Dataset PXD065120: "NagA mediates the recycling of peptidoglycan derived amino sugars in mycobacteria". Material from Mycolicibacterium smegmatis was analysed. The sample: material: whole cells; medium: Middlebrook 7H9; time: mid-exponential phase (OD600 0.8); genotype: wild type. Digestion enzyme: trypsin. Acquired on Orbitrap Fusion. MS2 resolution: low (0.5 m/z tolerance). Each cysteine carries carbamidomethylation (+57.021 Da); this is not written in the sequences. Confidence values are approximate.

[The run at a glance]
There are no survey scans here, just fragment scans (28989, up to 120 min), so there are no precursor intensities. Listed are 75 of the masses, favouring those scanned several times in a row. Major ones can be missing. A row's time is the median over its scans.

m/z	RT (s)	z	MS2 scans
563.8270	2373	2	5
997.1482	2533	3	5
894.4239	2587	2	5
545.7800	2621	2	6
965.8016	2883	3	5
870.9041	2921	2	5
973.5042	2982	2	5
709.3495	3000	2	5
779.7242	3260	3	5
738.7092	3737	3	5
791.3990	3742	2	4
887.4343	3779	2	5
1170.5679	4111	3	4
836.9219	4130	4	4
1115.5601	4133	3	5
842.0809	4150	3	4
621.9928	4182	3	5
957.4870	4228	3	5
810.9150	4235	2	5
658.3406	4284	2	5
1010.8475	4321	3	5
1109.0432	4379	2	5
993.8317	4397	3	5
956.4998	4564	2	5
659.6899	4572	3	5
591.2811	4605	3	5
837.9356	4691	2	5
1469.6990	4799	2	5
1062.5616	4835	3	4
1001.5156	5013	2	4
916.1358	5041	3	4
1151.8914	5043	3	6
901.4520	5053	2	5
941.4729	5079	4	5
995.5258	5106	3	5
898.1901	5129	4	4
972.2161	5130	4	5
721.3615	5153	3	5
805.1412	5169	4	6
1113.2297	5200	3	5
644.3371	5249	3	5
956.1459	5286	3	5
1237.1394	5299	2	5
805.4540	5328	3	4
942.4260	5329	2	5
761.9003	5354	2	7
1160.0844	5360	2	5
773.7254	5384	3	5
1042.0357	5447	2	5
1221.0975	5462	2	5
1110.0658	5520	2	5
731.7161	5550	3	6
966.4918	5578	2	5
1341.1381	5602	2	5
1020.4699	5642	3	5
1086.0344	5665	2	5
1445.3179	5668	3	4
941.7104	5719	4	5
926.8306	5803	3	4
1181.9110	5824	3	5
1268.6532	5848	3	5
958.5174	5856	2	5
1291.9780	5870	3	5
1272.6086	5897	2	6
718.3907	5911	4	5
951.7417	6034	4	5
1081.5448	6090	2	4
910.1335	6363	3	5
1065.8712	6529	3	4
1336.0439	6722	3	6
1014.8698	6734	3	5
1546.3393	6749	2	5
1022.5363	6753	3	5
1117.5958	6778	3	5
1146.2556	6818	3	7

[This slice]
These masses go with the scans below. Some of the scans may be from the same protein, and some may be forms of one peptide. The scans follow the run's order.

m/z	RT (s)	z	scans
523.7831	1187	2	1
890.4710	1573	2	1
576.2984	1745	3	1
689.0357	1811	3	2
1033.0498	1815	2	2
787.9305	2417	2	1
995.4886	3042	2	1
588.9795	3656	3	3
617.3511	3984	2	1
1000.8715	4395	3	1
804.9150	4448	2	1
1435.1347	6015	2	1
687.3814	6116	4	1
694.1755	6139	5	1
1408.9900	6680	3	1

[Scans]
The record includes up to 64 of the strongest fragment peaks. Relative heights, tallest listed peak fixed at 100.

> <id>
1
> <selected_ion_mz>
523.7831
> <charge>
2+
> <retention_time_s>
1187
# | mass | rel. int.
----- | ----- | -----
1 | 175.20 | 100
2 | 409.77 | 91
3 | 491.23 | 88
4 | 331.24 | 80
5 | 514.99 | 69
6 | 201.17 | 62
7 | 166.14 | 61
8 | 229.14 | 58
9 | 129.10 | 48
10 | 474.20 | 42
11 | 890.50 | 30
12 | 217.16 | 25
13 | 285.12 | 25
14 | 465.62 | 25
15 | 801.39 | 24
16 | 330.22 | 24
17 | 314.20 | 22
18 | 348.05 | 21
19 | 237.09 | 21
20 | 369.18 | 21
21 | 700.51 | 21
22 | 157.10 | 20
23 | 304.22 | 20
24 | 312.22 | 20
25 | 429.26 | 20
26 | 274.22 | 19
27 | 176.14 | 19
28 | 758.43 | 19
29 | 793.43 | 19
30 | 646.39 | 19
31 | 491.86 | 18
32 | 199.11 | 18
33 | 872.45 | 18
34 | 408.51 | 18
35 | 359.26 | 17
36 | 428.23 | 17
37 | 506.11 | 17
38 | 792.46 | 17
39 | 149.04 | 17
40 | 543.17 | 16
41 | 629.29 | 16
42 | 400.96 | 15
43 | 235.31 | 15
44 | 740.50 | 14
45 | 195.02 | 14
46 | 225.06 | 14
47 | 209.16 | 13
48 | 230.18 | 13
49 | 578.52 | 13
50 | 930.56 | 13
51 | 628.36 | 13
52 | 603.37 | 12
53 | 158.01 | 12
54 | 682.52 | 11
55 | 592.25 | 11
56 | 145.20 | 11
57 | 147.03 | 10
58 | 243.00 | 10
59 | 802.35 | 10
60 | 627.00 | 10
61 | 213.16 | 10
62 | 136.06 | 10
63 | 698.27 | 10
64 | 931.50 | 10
Likeliest peptide: VETATVDRR
Posterior probability: 0.99
Protein: Elongation factor P (efp, A0QWR4)
What each peak is:
175.20 → y(1)
331.24 → y(2)
646.39 → y(5)
359.26 → y(6)^2
409.77 → y(7)^2
474.20 → y(8)^2
229.14 → b(2)
330.22 → b(3)
872.45 → b(8)
157.10 → y(1)-H2O
314.20 → y(2)-NH3
429.26 → y(3)-NH3
312.22 → b(3)-H2O
698.27 → b(7)-H2O
201.17 → a(2)
514.99 → precursor-H2O^2

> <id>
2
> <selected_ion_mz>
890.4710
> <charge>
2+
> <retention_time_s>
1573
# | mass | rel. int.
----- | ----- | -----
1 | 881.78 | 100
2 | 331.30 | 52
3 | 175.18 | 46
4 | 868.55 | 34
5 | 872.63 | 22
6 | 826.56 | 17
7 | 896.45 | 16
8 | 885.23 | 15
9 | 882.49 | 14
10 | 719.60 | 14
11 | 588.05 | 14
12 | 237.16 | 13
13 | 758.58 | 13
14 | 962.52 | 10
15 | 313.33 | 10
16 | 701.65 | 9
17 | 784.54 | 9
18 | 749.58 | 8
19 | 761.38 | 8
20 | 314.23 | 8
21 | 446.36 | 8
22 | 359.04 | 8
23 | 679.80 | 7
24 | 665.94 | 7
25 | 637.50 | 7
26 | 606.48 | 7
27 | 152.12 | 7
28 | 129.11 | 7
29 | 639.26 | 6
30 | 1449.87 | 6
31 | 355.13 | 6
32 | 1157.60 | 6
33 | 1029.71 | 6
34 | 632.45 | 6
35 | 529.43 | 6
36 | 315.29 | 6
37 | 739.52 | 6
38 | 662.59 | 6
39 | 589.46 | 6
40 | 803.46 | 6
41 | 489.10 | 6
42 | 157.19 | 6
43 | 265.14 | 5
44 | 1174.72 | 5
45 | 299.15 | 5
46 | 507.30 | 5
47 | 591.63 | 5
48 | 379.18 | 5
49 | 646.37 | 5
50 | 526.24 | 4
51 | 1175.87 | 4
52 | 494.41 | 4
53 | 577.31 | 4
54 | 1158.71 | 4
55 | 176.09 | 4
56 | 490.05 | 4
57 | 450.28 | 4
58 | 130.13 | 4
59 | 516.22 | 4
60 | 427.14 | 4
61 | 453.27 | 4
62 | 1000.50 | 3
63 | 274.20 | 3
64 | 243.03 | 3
Compared with scan 1, the neutral mass is about 733.38 Da heavier. Recurring here: that scan's y(1), y(2) and y(5). Shifted by that mass: scan 1's b(2) to 962.52 (b(9) here).
Likeliest peptide: TYNAGVKVETATVDRR
Posterior probability: 0.99
Protein: Elongation factor P (efp, A0QWR4)
What each peak is:
175.18 → y(1)
331.30 → y(2)
446.36 → y(3)
646.37 → y(5)
1174.72 → y(10)
588.05 → y(10)^2
637.50 → y(11)^2
665.94 → y(12)^2
701.65 → y(13)^2
758.58 → y(14)^2
265.14 → b(2)
379.18 → b(3)
450.28 → b(4)
507.30 → b(5)
606.48 → b(6)
962.52 → b(9)
1449.87 → b(14)
157.19 → y(1)-H2O
313.33 → y(2)-H2O
1029.71 → y(9)-NH3
1157.60 → y(10)-NH3
749.58 → y(14)-H2O^2
589.46 → b(6)-NH3
237.16 → a(2)
881.78 → precursor-H2O^2
1158.71 → y(10)-NH3 isotope
1175.87 → y(10) isotope

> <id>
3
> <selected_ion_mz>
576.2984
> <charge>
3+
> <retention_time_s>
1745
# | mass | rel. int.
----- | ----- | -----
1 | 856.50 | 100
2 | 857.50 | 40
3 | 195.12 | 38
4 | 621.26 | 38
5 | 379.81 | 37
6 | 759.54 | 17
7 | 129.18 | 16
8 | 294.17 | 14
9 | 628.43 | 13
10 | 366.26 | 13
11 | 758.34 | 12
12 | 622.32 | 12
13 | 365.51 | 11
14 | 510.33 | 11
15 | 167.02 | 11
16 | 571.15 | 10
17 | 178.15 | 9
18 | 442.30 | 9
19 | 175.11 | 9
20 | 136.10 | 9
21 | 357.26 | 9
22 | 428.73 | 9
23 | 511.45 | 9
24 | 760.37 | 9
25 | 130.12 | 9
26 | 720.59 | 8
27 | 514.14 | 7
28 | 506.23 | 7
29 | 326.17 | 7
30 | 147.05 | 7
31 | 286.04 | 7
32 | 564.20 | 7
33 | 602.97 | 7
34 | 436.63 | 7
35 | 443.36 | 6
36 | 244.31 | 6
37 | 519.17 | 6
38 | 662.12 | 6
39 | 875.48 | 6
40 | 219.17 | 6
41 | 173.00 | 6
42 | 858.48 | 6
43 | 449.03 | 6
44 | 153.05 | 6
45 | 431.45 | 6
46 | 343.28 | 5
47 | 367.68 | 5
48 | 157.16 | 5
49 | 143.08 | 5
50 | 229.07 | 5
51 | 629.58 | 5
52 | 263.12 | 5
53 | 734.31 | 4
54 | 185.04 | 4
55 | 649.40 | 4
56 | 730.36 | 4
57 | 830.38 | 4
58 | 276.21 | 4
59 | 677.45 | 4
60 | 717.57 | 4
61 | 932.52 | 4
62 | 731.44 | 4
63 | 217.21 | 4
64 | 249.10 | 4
Likeliest peptide: GHVAGAQHIPMGEVPAR
Posterior probability: 0.99
Protein: Rhodanese-like domain protein (MSMEG_6425, A0R650)
What each peak is:
175.11 → y(1)
343.28 → y(3)
442.30 → y(4)
571.15 → y(5)
628.43 → y(6)
759.54 → y(7)
856.50 → y(8)
428.73 → y(8)^2
717.57 → y(14)^2
195.12 → b(2)
294.17 → b(3)
621.26 → b(7)
758.34 → b(8)
379.81 → b(8)^2
157.16 → y(1)-H2O
326.17 → y(3)-NH3
276.21 → b(3)-H2O
167.02 → a(2)
622.32 → b(7) isotope
629.58 → y(6) isotope
760.37 → y(7) isotope
857.50 → y(8) isotope

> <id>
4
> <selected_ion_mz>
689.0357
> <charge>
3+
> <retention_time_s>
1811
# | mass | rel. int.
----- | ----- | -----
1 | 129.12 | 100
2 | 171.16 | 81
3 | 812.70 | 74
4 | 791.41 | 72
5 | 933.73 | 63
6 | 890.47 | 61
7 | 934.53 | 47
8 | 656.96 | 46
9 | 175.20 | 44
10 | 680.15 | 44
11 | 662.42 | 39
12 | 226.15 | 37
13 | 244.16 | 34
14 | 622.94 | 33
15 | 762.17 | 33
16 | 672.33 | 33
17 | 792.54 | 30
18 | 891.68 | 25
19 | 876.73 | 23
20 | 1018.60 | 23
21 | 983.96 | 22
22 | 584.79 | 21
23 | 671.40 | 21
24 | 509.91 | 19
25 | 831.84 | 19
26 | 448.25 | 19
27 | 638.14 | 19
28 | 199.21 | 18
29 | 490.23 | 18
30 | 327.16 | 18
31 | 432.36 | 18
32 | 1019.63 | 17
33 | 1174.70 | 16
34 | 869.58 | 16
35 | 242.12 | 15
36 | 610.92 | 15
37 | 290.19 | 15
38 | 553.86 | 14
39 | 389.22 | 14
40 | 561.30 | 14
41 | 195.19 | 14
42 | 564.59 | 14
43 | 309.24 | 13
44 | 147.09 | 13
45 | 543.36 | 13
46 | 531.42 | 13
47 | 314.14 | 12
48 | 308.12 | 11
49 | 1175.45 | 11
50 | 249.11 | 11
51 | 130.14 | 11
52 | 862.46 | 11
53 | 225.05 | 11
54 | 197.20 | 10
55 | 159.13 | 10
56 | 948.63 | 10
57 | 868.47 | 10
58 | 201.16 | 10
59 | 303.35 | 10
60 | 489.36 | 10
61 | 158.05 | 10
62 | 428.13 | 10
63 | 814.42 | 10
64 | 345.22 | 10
Likeliest peptide: VVDKTYNAGVKVETATVDR
Posterior probability: 0.99
Protein: Elongation factor P (efp, A0QWR4)
What each peak is:
175.20 → y(1)
290.19 → y(2)
389.22 → y(3)
195.19 → y(3)^2
490.23 → y(4)
561.30 → y(5)
662.42 → y(6)
791.41 → y(7)
890.47 → y(8)
1018.60 → y(9)
509.91 → y(9)^2
1174.70 → y(11)
680.15 → y(13)^2
762.17 → y(14)^2
812.70 → y(15)^2
876.73 → y(16)^2
933.73 → y(17)^2
199.21 → b(2)
314.14 → b(3)
543.36 → b(5)
948.63 → b(9)
638.14 → b(12)^2
171.16 → a(2)
792.54 → y(7) isotope
1019.63 → y(9) isotope

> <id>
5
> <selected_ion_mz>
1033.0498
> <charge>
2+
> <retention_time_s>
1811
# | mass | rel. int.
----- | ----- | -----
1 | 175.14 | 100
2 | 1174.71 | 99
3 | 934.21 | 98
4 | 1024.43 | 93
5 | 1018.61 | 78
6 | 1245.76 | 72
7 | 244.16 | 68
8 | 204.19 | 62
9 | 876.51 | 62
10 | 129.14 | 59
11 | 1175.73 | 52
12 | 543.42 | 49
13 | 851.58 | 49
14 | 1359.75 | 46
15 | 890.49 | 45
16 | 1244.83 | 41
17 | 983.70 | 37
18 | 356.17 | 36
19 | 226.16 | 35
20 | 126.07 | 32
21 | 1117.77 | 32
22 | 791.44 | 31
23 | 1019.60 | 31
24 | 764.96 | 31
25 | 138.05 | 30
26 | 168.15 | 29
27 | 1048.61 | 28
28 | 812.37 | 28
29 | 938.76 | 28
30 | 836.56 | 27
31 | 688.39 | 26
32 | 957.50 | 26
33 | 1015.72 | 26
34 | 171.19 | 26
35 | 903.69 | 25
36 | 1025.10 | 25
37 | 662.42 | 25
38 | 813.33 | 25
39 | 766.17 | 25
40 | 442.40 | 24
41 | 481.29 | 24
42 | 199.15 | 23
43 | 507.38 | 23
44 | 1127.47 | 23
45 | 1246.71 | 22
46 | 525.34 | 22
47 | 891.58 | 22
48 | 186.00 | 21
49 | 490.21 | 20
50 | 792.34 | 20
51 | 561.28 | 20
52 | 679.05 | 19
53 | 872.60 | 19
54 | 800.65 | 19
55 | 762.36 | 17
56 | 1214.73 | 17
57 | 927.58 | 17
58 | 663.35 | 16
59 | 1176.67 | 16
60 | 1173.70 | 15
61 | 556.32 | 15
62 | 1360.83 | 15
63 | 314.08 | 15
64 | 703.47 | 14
Same neutral mass as scan 4, in a different charge state and at about the same time. Recurring here: that scan's y(5), y(6), y(7), y(8), y(9), y(11), y(16)^2 and y(17)^2.
Likeliest peptide: VVDKTYNAGVKVETATVDR
Posterior probability: 0.99
Protein: Elongation factor P (efp, A0QWR4)
What each peak is:
175.14 → y(1)
490.21 → y(4)
561.28 → y(5)
662.42 → y(6)
791.44 → y(7)
890.49 → y(8)
1018.61 → y(9)
1117.77 → y(10)
1174.71 → y(11)
1245.76 → y(12)
1359.75 → y(13)
876.51 → y(16)^2
934.21 → y(17)^2
983.70 → y(18)^2
199.15 → b(2)
314.08 → b(3)
442.40 → b(4)
543.42 → b(5)
872.60 → y(8)-H2O
525.34 → b(5)-H2O
688.39 → b(6)-H2O
171.19 → a(2)
1024.43 → precursor-H2O^2
792.34 → y(7) isotope
1019.60 → y(9) isotope
1246.71 → y(12) isotope
1360.83 → y(13) isotope

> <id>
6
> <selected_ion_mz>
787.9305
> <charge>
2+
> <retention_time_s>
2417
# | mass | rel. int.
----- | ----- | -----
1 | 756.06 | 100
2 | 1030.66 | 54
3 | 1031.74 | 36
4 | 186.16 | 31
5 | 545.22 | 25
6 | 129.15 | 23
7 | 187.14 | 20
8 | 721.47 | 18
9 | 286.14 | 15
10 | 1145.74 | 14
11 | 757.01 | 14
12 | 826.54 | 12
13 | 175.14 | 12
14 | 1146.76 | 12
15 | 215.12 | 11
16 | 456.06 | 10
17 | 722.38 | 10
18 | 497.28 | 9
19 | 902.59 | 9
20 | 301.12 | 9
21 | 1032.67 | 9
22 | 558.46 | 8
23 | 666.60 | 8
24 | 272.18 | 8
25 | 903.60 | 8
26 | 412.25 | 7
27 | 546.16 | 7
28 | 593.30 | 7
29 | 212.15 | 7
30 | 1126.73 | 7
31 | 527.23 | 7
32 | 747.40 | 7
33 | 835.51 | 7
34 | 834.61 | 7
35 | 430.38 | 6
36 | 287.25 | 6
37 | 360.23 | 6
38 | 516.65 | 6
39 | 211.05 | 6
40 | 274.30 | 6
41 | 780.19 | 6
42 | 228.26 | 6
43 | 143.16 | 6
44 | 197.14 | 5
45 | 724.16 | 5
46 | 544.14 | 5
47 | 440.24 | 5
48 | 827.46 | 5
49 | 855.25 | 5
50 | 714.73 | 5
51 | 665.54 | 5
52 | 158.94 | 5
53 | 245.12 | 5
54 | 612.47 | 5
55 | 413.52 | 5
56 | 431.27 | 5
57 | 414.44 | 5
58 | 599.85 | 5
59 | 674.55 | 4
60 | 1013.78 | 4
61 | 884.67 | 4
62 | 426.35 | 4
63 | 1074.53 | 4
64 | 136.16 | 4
Likeliest peptide: DEGKDPVLYVVGRK
Posterior probability: 0.99
Protein: ATP synthase gamma chain (atpG, A0R201)
What each peak is:
360.23 → y(3)
558.46 → y(5)
721.47 → y(6)
834.61 → y(7)
1030.66 → y(9)
1145.74 → y(10)
245.12 → b(2)
545.22 → b(5)
129.15 → y(1)-H2O
286.14 → y(2)-NH3
412.25 → b(4)-H2O
527.23 → b(5)-H2O
826.54 → a(8)
136.16 → imm(Y)
546.16 → b(5) isotope
722.38 → y(6) isotope
1031.74 → y(9) isotope
1146.76 → y(10) isotope

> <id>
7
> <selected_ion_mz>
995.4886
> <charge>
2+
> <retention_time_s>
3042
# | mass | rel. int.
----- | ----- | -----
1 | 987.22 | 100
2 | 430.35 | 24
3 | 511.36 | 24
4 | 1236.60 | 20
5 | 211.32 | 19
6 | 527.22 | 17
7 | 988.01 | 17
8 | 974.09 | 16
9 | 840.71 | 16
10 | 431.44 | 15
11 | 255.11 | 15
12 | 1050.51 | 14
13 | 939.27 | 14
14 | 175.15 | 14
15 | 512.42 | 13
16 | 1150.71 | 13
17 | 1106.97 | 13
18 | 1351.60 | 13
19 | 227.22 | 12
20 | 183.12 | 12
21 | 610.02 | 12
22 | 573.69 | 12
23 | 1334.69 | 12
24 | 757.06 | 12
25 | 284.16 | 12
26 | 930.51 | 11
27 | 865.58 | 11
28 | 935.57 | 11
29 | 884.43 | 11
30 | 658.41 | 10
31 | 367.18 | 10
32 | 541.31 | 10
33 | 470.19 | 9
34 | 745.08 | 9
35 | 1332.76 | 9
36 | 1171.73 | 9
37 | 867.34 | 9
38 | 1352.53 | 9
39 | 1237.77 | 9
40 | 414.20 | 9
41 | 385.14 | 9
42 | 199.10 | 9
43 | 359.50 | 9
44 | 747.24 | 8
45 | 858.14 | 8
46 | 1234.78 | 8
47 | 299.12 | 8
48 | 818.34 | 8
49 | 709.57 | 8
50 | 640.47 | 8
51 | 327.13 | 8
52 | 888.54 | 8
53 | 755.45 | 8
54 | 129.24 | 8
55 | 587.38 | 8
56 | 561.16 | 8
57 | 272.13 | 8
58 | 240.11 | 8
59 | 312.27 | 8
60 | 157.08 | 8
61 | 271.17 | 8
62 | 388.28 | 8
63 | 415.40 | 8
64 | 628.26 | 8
Likeliest peptide: RAAPMEVEYVGEVETGPR
Posterior probability: 0.99
Protein: ATP synthase gamma chain (atpG, A0R201)
What each peak is:
175.15 → y(1)
272.13 → y(2)
430.35 → y(4)
658.41 → y(6)
1334.69 → y(12)
299.12 → b(3)
527.22 → b(5)
755.45 → b(7)
884.43 → b(8)
1332.76 → b(12)
157.08 → y(1)-H2O
255.11 → y(2)-NH3
312.27 → y(3)-NH3
541.31 → y(5)-H2O
867.34 → b(8)-NH3
129.24 → a(1)
271.17 → a(3)
628.26 → a(6)

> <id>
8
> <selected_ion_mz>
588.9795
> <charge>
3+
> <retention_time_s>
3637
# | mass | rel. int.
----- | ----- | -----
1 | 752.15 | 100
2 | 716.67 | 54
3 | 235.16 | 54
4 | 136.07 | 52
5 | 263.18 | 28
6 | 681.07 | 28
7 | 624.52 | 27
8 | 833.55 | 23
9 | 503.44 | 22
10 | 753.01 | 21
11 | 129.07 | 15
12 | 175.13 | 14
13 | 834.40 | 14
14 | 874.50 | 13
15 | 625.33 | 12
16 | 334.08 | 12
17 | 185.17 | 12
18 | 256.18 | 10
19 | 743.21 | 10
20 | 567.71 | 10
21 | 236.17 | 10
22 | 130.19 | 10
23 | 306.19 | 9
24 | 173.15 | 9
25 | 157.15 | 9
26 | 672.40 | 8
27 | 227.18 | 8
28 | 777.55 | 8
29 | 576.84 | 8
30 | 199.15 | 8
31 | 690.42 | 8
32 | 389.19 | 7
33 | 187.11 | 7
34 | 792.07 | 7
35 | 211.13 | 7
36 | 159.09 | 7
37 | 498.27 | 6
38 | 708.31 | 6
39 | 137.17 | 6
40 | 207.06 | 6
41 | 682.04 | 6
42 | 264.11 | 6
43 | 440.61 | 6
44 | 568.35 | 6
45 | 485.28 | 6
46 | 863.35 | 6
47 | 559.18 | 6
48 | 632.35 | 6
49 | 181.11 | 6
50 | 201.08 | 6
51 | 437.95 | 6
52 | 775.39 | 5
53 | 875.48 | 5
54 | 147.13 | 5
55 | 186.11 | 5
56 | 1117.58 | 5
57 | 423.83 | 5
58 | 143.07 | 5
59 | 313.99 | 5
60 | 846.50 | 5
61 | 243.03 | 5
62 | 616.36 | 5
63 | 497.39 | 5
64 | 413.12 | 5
Likeliest peptide: VYAALLEAAASESASRR
Posterior probability: 0.99
Protein: ATP synthase gamma chain (atpG, A0R201)
What each peak is:
175.13 → y(1)
863.35 → y(8)
503.44 → y(10)^2
567.71 → y(11)^2
624.52 → y(12)^2
681.07 → y(13)^2
716.67 → y(14)^2
752.15 → y(15)^2
833.55 → y(16)^2
263.18 → b(2)
334.08 → b(3)
157.15 → y(1)-H2O
775.39 → y(7)-NH3
1117.58 → y(11)-NH3
235.16 → a(2)
306.19 → a(3)
136.07 → imm(Y)

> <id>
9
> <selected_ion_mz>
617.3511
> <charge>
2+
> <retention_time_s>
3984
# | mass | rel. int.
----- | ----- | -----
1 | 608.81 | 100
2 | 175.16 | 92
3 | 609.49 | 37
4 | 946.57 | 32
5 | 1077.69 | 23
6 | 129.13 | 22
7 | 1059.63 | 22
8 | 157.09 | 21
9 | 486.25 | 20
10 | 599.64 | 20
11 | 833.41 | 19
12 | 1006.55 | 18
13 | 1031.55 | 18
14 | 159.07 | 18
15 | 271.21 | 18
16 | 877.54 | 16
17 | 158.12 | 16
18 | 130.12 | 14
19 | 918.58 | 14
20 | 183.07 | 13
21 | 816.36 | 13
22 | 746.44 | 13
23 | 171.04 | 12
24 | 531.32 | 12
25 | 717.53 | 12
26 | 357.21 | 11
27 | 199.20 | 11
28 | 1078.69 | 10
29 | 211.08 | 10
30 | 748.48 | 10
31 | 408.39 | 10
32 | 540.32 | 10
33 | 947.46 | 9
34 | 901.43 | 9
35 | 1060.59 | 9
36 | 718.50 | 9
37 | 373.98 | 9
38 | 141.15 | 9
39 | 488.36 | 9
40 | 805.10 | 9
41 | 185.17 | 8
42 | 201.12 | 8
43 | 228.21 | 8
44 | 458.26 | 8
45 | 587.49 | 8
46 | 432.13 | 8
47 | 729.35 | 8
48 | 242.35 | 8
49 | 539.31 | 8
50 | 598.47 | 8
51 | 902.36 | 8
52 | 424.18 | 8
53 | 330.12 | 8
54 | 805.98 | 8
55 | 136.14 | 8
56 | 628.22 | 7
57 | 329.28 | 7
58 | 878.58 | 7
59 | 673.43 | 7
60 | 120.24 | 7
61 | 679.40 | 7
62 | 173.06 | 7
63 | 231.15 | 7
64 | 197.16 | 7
Likeliest peptide: RAEELFSLLR
Posterior probability: 0.99
Protein: ATP synthase gamma chain (atpG, A0R201)
What each peak is:
175.16 → y(1)
488.36 → y(4)
748.48 → y(6)
877.54 → y(7)
1006.55 → y(8)
1077.69 → y(9)
539.31 → y(9)^2
228.21 → b(2)
357.21 → b(3)
486.25 → b(4)
746.44 → b(6)
833.41 → b(7)
946.57 → b(8)
1059.63 → b(9)
157.09 → y(1)-H2O
271.21 → y(2)-NH3
211.08 → b(2)-NH3
729.35 → b(6)-NH3
816.36 → b(7)-NH3
129.13 → a(1)
329.28 → a(3)
458.26 → a(4)
918.58 → a(8)
608.81 → precursor-H2O^2
120.24 → imm(F)
878.58 → y(7) isotope
947.46 → b(8) isotope
1078.69 → y(9) isotope

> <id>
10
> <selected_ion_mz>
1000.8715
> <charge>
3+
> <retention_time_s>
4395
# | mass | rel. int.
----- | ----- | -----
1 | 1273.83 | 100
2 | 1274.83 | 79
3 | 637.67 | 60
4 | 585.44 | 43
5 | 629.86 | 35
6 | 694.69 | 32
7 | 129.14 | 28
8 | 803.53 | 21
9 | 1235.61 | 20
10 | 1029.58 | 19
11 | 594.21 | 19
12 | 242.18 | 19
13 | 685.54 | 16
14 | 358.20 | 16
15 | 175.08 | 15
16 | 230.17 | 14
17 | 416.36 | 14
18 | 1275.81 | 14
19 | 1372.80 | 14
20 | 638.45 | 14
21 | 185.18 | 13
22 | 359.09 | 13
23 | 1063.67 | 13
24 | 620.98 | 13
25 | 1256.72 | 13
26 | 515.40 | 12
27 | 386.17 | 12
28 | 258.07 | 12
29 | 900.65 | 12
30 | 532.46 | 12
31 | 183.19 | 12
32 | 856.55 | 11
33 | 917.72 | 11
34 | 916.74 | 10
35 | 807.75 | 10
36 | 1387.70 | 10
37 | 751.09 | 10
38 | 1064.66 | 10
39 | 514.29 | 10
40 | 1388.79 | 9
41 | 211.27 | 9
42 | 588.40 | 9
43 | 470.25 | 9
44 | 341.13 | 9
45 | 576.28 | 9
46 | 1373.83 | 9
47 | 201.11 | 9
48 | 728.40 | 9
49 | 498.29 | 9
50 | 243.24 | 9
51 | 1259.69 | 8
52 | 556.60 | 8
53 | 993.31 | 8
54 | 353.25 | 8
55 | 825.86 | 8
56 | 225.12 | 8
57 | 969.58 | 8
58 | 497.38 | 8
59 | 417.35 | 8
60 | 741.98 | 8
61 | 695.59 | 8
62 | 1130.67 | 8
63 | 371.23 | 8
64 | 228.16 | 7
Likeliest peptide: SSAGTKPATVETGAEIQVPLFINTGDRLK
Posterior probability: 0.99
Protein: Elongation factor P (efp, A0QWR4)
What each peak is:
416.36 → y(3)
588.40 → y(5)
803.53 → y(7)
1063.67 → y(9)
1273.83 → y(11)
637.67 → y(11)^2
1372.80 → y(12)
807.75 → y(14)^2
175.08 → b(2)
1029.58 → b(11)
515.40 → b(11)^2
1130.67 → b(12)
629.86 → b(14)^2
1387.70 → b(15)
694.69 → b(15)^2
969.58 → b(20)^2
129.14 → y(1)-H2O
242.18 → y(2)-H2O
1256.72 → y(11)-NH3
228.16 → b(3)-H2O
386.17 → b(5)-H2O
585.44 → b(13)-H2O^2
620.98 → b(14)-H2O^2
685.54 → b(15)-H2O^2
514.29 → b(6)-H2O or y(4)-NH3
532.46 → y(9)^2 or b(6)
751.09 → b(16)^2 or y(13)^2
900.65 → b(10) or y(25)^3
1235.61 → b(25)^2 or y(23)^2
1064.66 → y(9) isotope
1274.83 → y(11) isotope
1373.83 → y(12) isotope
1388.79 → b(15) isotope

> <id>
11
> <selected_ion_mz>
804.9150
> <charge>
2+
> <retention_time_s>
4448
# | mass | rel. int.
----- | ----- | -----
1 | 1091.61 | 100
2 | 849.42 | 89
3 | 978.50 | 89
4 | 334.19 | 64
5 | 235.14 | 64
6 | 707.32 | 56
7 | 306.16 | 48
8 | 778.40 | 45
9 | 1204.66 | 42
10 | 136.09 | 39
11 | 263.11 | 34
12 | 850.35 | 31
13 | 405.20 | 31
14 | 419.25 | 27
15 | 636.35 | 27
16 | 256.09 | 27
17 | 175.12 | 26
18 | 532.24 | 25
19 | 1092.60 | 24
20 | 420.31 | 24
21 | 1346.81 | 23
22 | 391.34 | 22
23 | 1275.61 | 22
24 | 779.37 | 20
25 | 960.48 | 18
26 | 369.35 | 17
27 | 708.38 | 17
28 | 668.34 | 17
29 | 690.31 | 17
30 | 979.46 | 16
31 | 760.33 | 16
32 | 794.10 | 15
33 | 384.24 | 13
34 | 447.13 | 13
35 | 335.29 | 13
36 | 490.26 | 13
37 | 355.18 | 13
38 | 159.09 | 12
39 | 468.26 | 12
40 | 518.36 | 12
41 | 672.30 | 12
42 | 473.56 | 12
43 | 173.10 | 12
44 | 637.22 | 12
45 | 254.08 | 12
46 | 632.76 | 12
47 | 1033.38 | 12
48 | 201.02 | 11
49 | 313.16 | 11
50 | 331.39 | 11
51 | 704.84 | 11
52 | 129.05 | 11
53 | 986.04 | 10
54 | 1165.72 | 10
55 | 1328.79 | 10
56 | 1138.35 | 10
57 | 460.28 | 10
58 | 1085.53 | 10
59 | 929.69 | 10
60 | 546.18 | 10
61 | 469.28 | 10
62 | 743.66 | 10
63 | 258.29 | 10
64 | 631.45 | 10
Against scan 8, this peptide measures about 156.10 Da lighter. Shared peaks include scan 8's b(2), b(3) and y(1). Moved by the same mass: scan 8's y(8) to 707.32 (y(7) here).
Likeliest peptide: VYAALLEAAASESASR
Posterior probability: 0.99
Protein: ATP synthase gamma chain (atpG, A0R201)
What each peak is:
175.12 → y(1)
636.35 → y(6)
707.32 → y(7)
778.40 → y(8)
849.42 → y(9)
978.50 → y(10)
1091.61 → y(11)
1204.66 → y(12)
1275.61 → y(13)
1346.81 → y(14)
263.11 → b(2)
334.19 → b(3)
405.20 → b(4)
518.36 → b(5)
631.45 → b(6)
532.24 → y(5)-NH3
690.31 → y(7)-NH3
960.48 → y(10)-H2O
235.14 → a(2)
306.16 → a(3)
760.33 → b(7) or y(8)-H2O
136.09 → imm(Y)
637.22 → y(6) isotope
708.38 → y(7) isotope
779.37 → y(8) isotope
850.35 → y(9) isotope
979.46 → y(10) isotope
1092.60 → y(11) isotope

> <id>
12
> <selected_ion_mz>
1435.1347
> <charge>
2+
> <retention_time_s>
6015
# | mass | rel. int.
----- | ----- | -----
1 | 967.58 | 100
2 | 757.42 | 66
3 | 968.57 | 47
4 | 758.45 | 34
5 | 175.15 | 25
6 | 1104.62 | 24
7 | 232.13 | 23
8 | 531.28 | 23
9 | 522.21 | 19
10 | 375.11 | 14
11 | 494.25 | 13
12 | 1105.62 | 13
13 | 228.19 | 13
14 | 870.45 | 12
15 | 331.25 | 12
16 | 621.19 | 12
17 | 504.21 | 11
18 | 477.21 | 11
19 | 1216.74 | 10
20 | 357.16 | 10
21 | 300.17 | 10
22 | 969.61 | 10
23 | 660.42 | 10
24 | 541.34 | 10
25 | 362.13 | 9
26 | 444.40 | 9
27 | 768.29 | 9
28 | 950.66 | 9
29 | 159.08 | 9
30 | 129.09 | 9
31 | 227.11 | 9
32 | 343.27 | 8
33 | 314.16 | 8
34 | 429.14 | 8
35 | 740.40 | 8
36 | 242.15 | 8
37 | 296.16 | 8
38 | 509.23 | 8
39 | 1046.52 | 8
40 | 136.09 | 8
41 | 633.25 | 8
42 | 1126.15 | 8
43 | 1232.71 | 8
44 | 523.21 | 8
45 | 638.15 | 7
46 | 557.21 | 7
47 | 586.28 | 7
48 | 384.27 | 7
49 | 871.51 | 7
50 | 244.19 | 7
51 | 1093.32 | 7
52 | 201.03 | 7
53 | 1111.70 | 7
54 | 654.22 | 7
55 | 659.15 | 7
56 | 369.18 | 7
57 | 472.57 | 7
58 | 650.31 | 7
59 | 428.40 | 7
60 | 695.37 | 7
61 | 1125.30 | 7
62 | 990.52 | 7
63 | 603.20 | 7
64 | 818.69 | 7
Likeliest peptide: DGSDFVFM(+15.99)DSEDFEQHPLPESLVGR
Posterior probability: 0.99
Protein: Elongation factor P (efp, A0QWR4)
What each peak is:
175.15 → y(1)
331.25 → y(3)
444.40 → y(4)
531.28 → y(5)
660.42 → y(6)
757.42 → y(7)
870.45 → y(8)
967.58 → y(9)
1104.62 → y(10)
1232.71 → y(11)
375.11 → b(4)
522.21 → b(5)
621.19 → b(6)
768.29 → b(7)
314.16 → y(3)-NH3
242.15 → b(3)-H2O
357.16 → b(4)-H2O
504.21 → b(5)-H2O
603.20 → b(6)-H2O
494.25 → a(5)
232.13 → y(2) or a(3)
740.40 → y(7)-NH3 or a(7)
523.21 → b(5) isotope
758.45 → y(7) isotope
871.51 → y(8) isotope
968.57 → y(9) isotope
1105.62 → y(10) isotope

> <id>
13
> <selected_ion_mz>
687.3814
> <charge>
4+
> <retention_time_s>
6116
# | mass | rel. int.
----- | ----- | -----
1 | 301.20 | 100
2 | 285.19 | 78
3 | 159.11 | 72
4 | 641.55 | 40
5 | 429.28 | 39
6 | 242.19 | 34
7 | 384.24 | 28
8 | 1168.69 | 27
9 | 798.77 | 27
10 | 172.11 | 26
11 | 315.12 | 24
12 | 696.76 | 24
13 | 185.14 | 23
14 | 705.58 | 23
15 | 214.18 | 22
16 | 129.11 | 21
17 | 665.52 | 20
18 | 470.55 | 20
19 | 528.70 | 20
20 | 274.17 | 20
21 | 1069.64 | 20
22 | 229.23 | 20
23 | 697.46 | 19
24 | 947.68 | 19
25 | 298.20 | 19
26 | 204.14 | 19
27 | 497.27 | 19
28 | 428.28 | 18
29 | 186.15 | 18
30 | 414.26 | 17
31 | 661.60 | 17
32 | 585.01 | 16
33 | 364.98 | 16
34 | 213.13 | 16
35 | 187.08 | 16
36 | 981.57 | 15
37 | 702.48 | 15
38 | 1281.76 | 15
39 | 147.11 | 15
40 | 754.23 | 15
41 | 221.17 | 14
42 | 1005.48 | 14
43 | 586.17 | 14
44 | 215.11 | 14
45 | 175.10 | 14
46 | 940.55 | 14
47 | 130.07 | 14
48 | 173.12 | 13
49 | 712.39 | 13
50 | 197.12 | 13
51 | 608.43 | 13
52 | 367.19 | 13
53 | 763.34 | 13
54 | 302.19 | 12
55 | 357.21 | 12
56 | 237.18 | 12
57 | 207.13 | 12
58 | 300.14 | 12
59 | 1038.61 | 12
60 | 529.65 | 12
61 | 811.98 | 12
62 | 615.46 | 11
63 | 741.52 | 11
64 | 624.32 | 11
Likeliest peptide: NGLVLQIDGQLWQIVEFQHVKPGK
Posterior probability: 0.99
Protein: Elongation factor P (efp, A0QWR4)
What each peak is:
147.11 → y(1)
204.14 → y(2)
301.20 → y(3)
429.28 → y(4)
665.52 → y(6)
940.55 → y(8)
1069.64 → y(9)
1168.69 → y(10)
585.01 → y(10)^2
1281.76 → y(11)
641.55 → y(11)^2
705.58 → y(12)^2
798.77 → y(13)^2
947.68 → y(16)^2
172.11 → b(2)
285.19 → b(3)
384.24 → b(4)
497.27 → b(5)
1038.61 → b(10)
129.11 → y(1)-H2O
367.19 → b(4)-NH3
159.11 → imm(W)

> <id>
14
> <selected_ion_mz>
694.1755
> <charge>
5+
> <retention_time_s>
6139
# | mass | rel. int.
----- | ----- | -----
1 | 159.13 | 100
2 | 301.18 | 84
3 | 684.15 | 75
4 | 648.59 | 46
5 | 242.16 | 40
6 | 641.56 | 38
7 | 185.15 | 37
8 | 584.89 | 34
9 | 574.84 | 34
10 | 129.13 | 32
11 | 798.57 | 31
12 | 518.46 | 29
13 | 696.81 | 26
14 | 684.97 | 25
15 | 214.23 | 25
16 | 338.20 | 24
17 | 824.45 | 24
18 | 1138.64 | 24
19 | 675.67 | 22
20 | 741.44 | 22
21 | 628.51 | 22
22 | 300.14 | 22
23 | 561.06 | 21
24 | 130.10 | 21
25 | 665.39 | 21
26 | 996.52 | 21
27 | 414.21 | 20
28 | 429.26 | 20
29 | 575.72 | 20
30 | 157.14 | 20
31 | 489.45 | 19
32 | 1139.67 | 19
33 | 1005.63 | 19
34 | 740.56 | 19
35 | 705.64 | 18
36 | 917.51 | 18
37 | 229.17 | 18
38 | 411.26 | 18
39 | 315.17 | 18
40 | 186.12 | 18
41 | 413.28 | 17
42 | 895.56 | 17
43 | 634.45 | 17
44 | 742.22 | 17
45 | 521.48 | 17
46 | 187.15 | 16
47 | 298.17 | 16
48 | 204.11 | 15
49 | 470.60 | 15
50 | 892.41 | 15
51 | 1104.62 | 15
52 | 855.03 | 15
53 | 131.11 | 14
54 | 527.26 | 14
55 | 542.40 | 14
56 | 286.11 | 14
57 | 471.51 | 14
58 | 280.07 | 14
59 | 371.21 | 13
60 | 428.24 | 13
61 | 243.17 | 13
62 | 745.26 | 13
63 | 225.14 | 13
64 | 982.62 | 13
Against scan 13, the neutral mass is about 720.34 Da heavier. Shared peaks include that scan's y(2), y(3), y(4), y(6), y(10)^2, y(11)^2, y(12)^2 and y(13)^2. Moved by the same mass: scan 13's b(2) to 892.41 (b(9) here), b(4) to 1104.62 (b(11) here).
Likeliest peptide: ASTADFKNGLVLQIDGQLWQIVEFQHVKPGK
Posterior probability: 0.90
Protein: Elongation factor P (efp, A0QWR4)
What each peak is:
204.11 → y(2)
301.18 → y(3)
429.26 → y(4)
665.39 → y(6)
584.89 → y(10)^2
641.56 → y(11)^2
705.64 → y(12)^2
798.57 → y(13)^2
855.03 → y(14)^2
892.41 → b(9)
1104.62 → b(11)
129.13 → y(1)-H2O
411.26 → y(4)-H2O
242.16 → b(3)-H2O
428.24 → b(5)-H2O
159.13 → imm(W)

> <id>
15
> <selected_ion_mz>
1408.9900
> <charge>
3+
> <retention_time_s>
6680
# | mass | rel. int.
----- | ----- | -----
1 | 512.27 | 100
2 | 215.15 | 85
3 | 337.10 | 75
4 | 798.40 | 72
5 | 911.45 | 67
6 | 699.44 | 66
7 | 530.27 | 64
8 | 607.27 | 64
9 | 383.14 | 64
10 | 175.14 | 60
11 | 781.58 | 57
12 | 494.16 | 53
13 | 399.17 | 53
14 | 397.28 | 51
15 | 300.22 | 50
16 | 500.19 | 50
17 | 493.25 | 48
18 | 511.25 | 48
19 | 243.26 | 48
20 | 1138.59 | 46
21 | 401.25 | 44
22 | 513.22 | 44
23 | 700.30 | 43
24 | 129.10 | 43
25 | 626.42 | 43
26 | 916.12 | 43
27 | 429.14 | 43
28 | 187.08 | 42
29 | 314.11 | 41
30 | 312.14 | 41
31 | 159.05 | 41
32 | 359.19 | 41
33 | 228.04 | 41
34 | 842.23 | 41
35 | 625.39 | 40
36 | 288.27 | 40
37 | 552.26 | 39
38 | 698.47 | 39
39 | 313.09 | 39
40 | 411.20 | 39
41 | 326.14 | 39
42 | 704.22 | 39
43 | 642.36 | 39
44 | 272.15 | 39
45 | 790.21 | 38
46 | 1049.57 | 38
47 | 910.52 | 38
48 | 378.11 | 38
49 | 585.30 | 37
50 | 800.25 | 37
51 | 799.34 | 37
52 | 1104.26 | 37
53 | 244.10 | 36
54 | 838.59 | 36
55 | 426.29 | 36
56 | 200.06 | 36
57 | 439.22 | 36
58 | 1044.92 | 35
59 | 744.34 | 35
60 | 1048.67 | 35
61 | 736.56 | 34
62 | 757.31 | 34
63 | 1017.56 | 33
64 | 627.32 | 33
Likeliest peptide: EIADTLVNAFM(+15.99)AGADDEGDDAGADGILGVDELHIVFTEFR
Posterior probability: 0.90
Protein: ATP synthase gamma chain (atpG, A0R201)
What each peak is:
175.14 → y(1)
552.26 → y(4)
699.44 → y(5)
798.40 → y(6)
911.45 → y(7)
1048.67 → y(8)
243.26 → b(2)
314.11 → b(3)
429.14 → b(4)
530.27 → b(5)
215.15 → a(2)
799.34 → y(6) isotope

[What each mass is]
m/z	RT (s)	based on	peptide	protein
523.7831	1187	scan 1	VETATVDRR	efp
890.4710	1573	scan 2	TYNAGVKVETATVDRR	efp
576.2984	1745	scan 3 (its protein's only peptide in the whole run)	GHVAGAQHIPMGEVPAR	Rhodanese-like domain protein (A0R650) (rests on one peptide)
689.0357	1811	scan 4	VVDKTYNAGVKVETATVDR	efp
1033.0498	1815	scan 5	VVDKTYNAGVKVETATVDR	efp
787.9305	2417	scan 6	DEGKDPVLYVVGRK	atpG
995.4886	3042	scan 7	RAAPMEVEYVGEVETGPR	atpG
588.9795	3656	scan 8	VYAALLEAAASESASRR	atpG
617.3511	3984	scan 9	RAEELFSLLR	atpG
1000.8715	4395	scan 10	SSAGTKPATVETGAEIQVPLFINTGDRLK	efp
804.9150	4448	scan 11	VYAALLEAAASESASR	atpG
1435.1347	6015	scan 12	DGSDFVFM(+15.99)DSEDFEQHPLPESLVGR	efp
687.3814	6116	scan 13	NGLVLQIDGQLWQIVEFQHVKPGK	efp
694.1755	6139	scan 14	ASTADFKNGLVLQIDGQLWQIVEFQHVKPGK	efp
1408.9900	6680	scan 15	EIADTLVNAFM(+15.99)AGADDEGDDAGADGILGVDELHIVFTEFR	atpG

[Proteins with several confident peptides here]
- Scans 1, 2, 4, 5, 10, 12, 13 and 14: 7 peptides of Elongation factor P (efp, A0QWR4). These scans cover residues 2-32, 49-68, 76-100 and 145-173 of its 187 residues.
- Scans 6, 7, 8, 9, 11 and 15: 6 peptides of ATP synthase gamma chain (atpG, A0R201). These scans cover residues 99-122, 152-191, 202-219 and 244-260 of its 307 residues.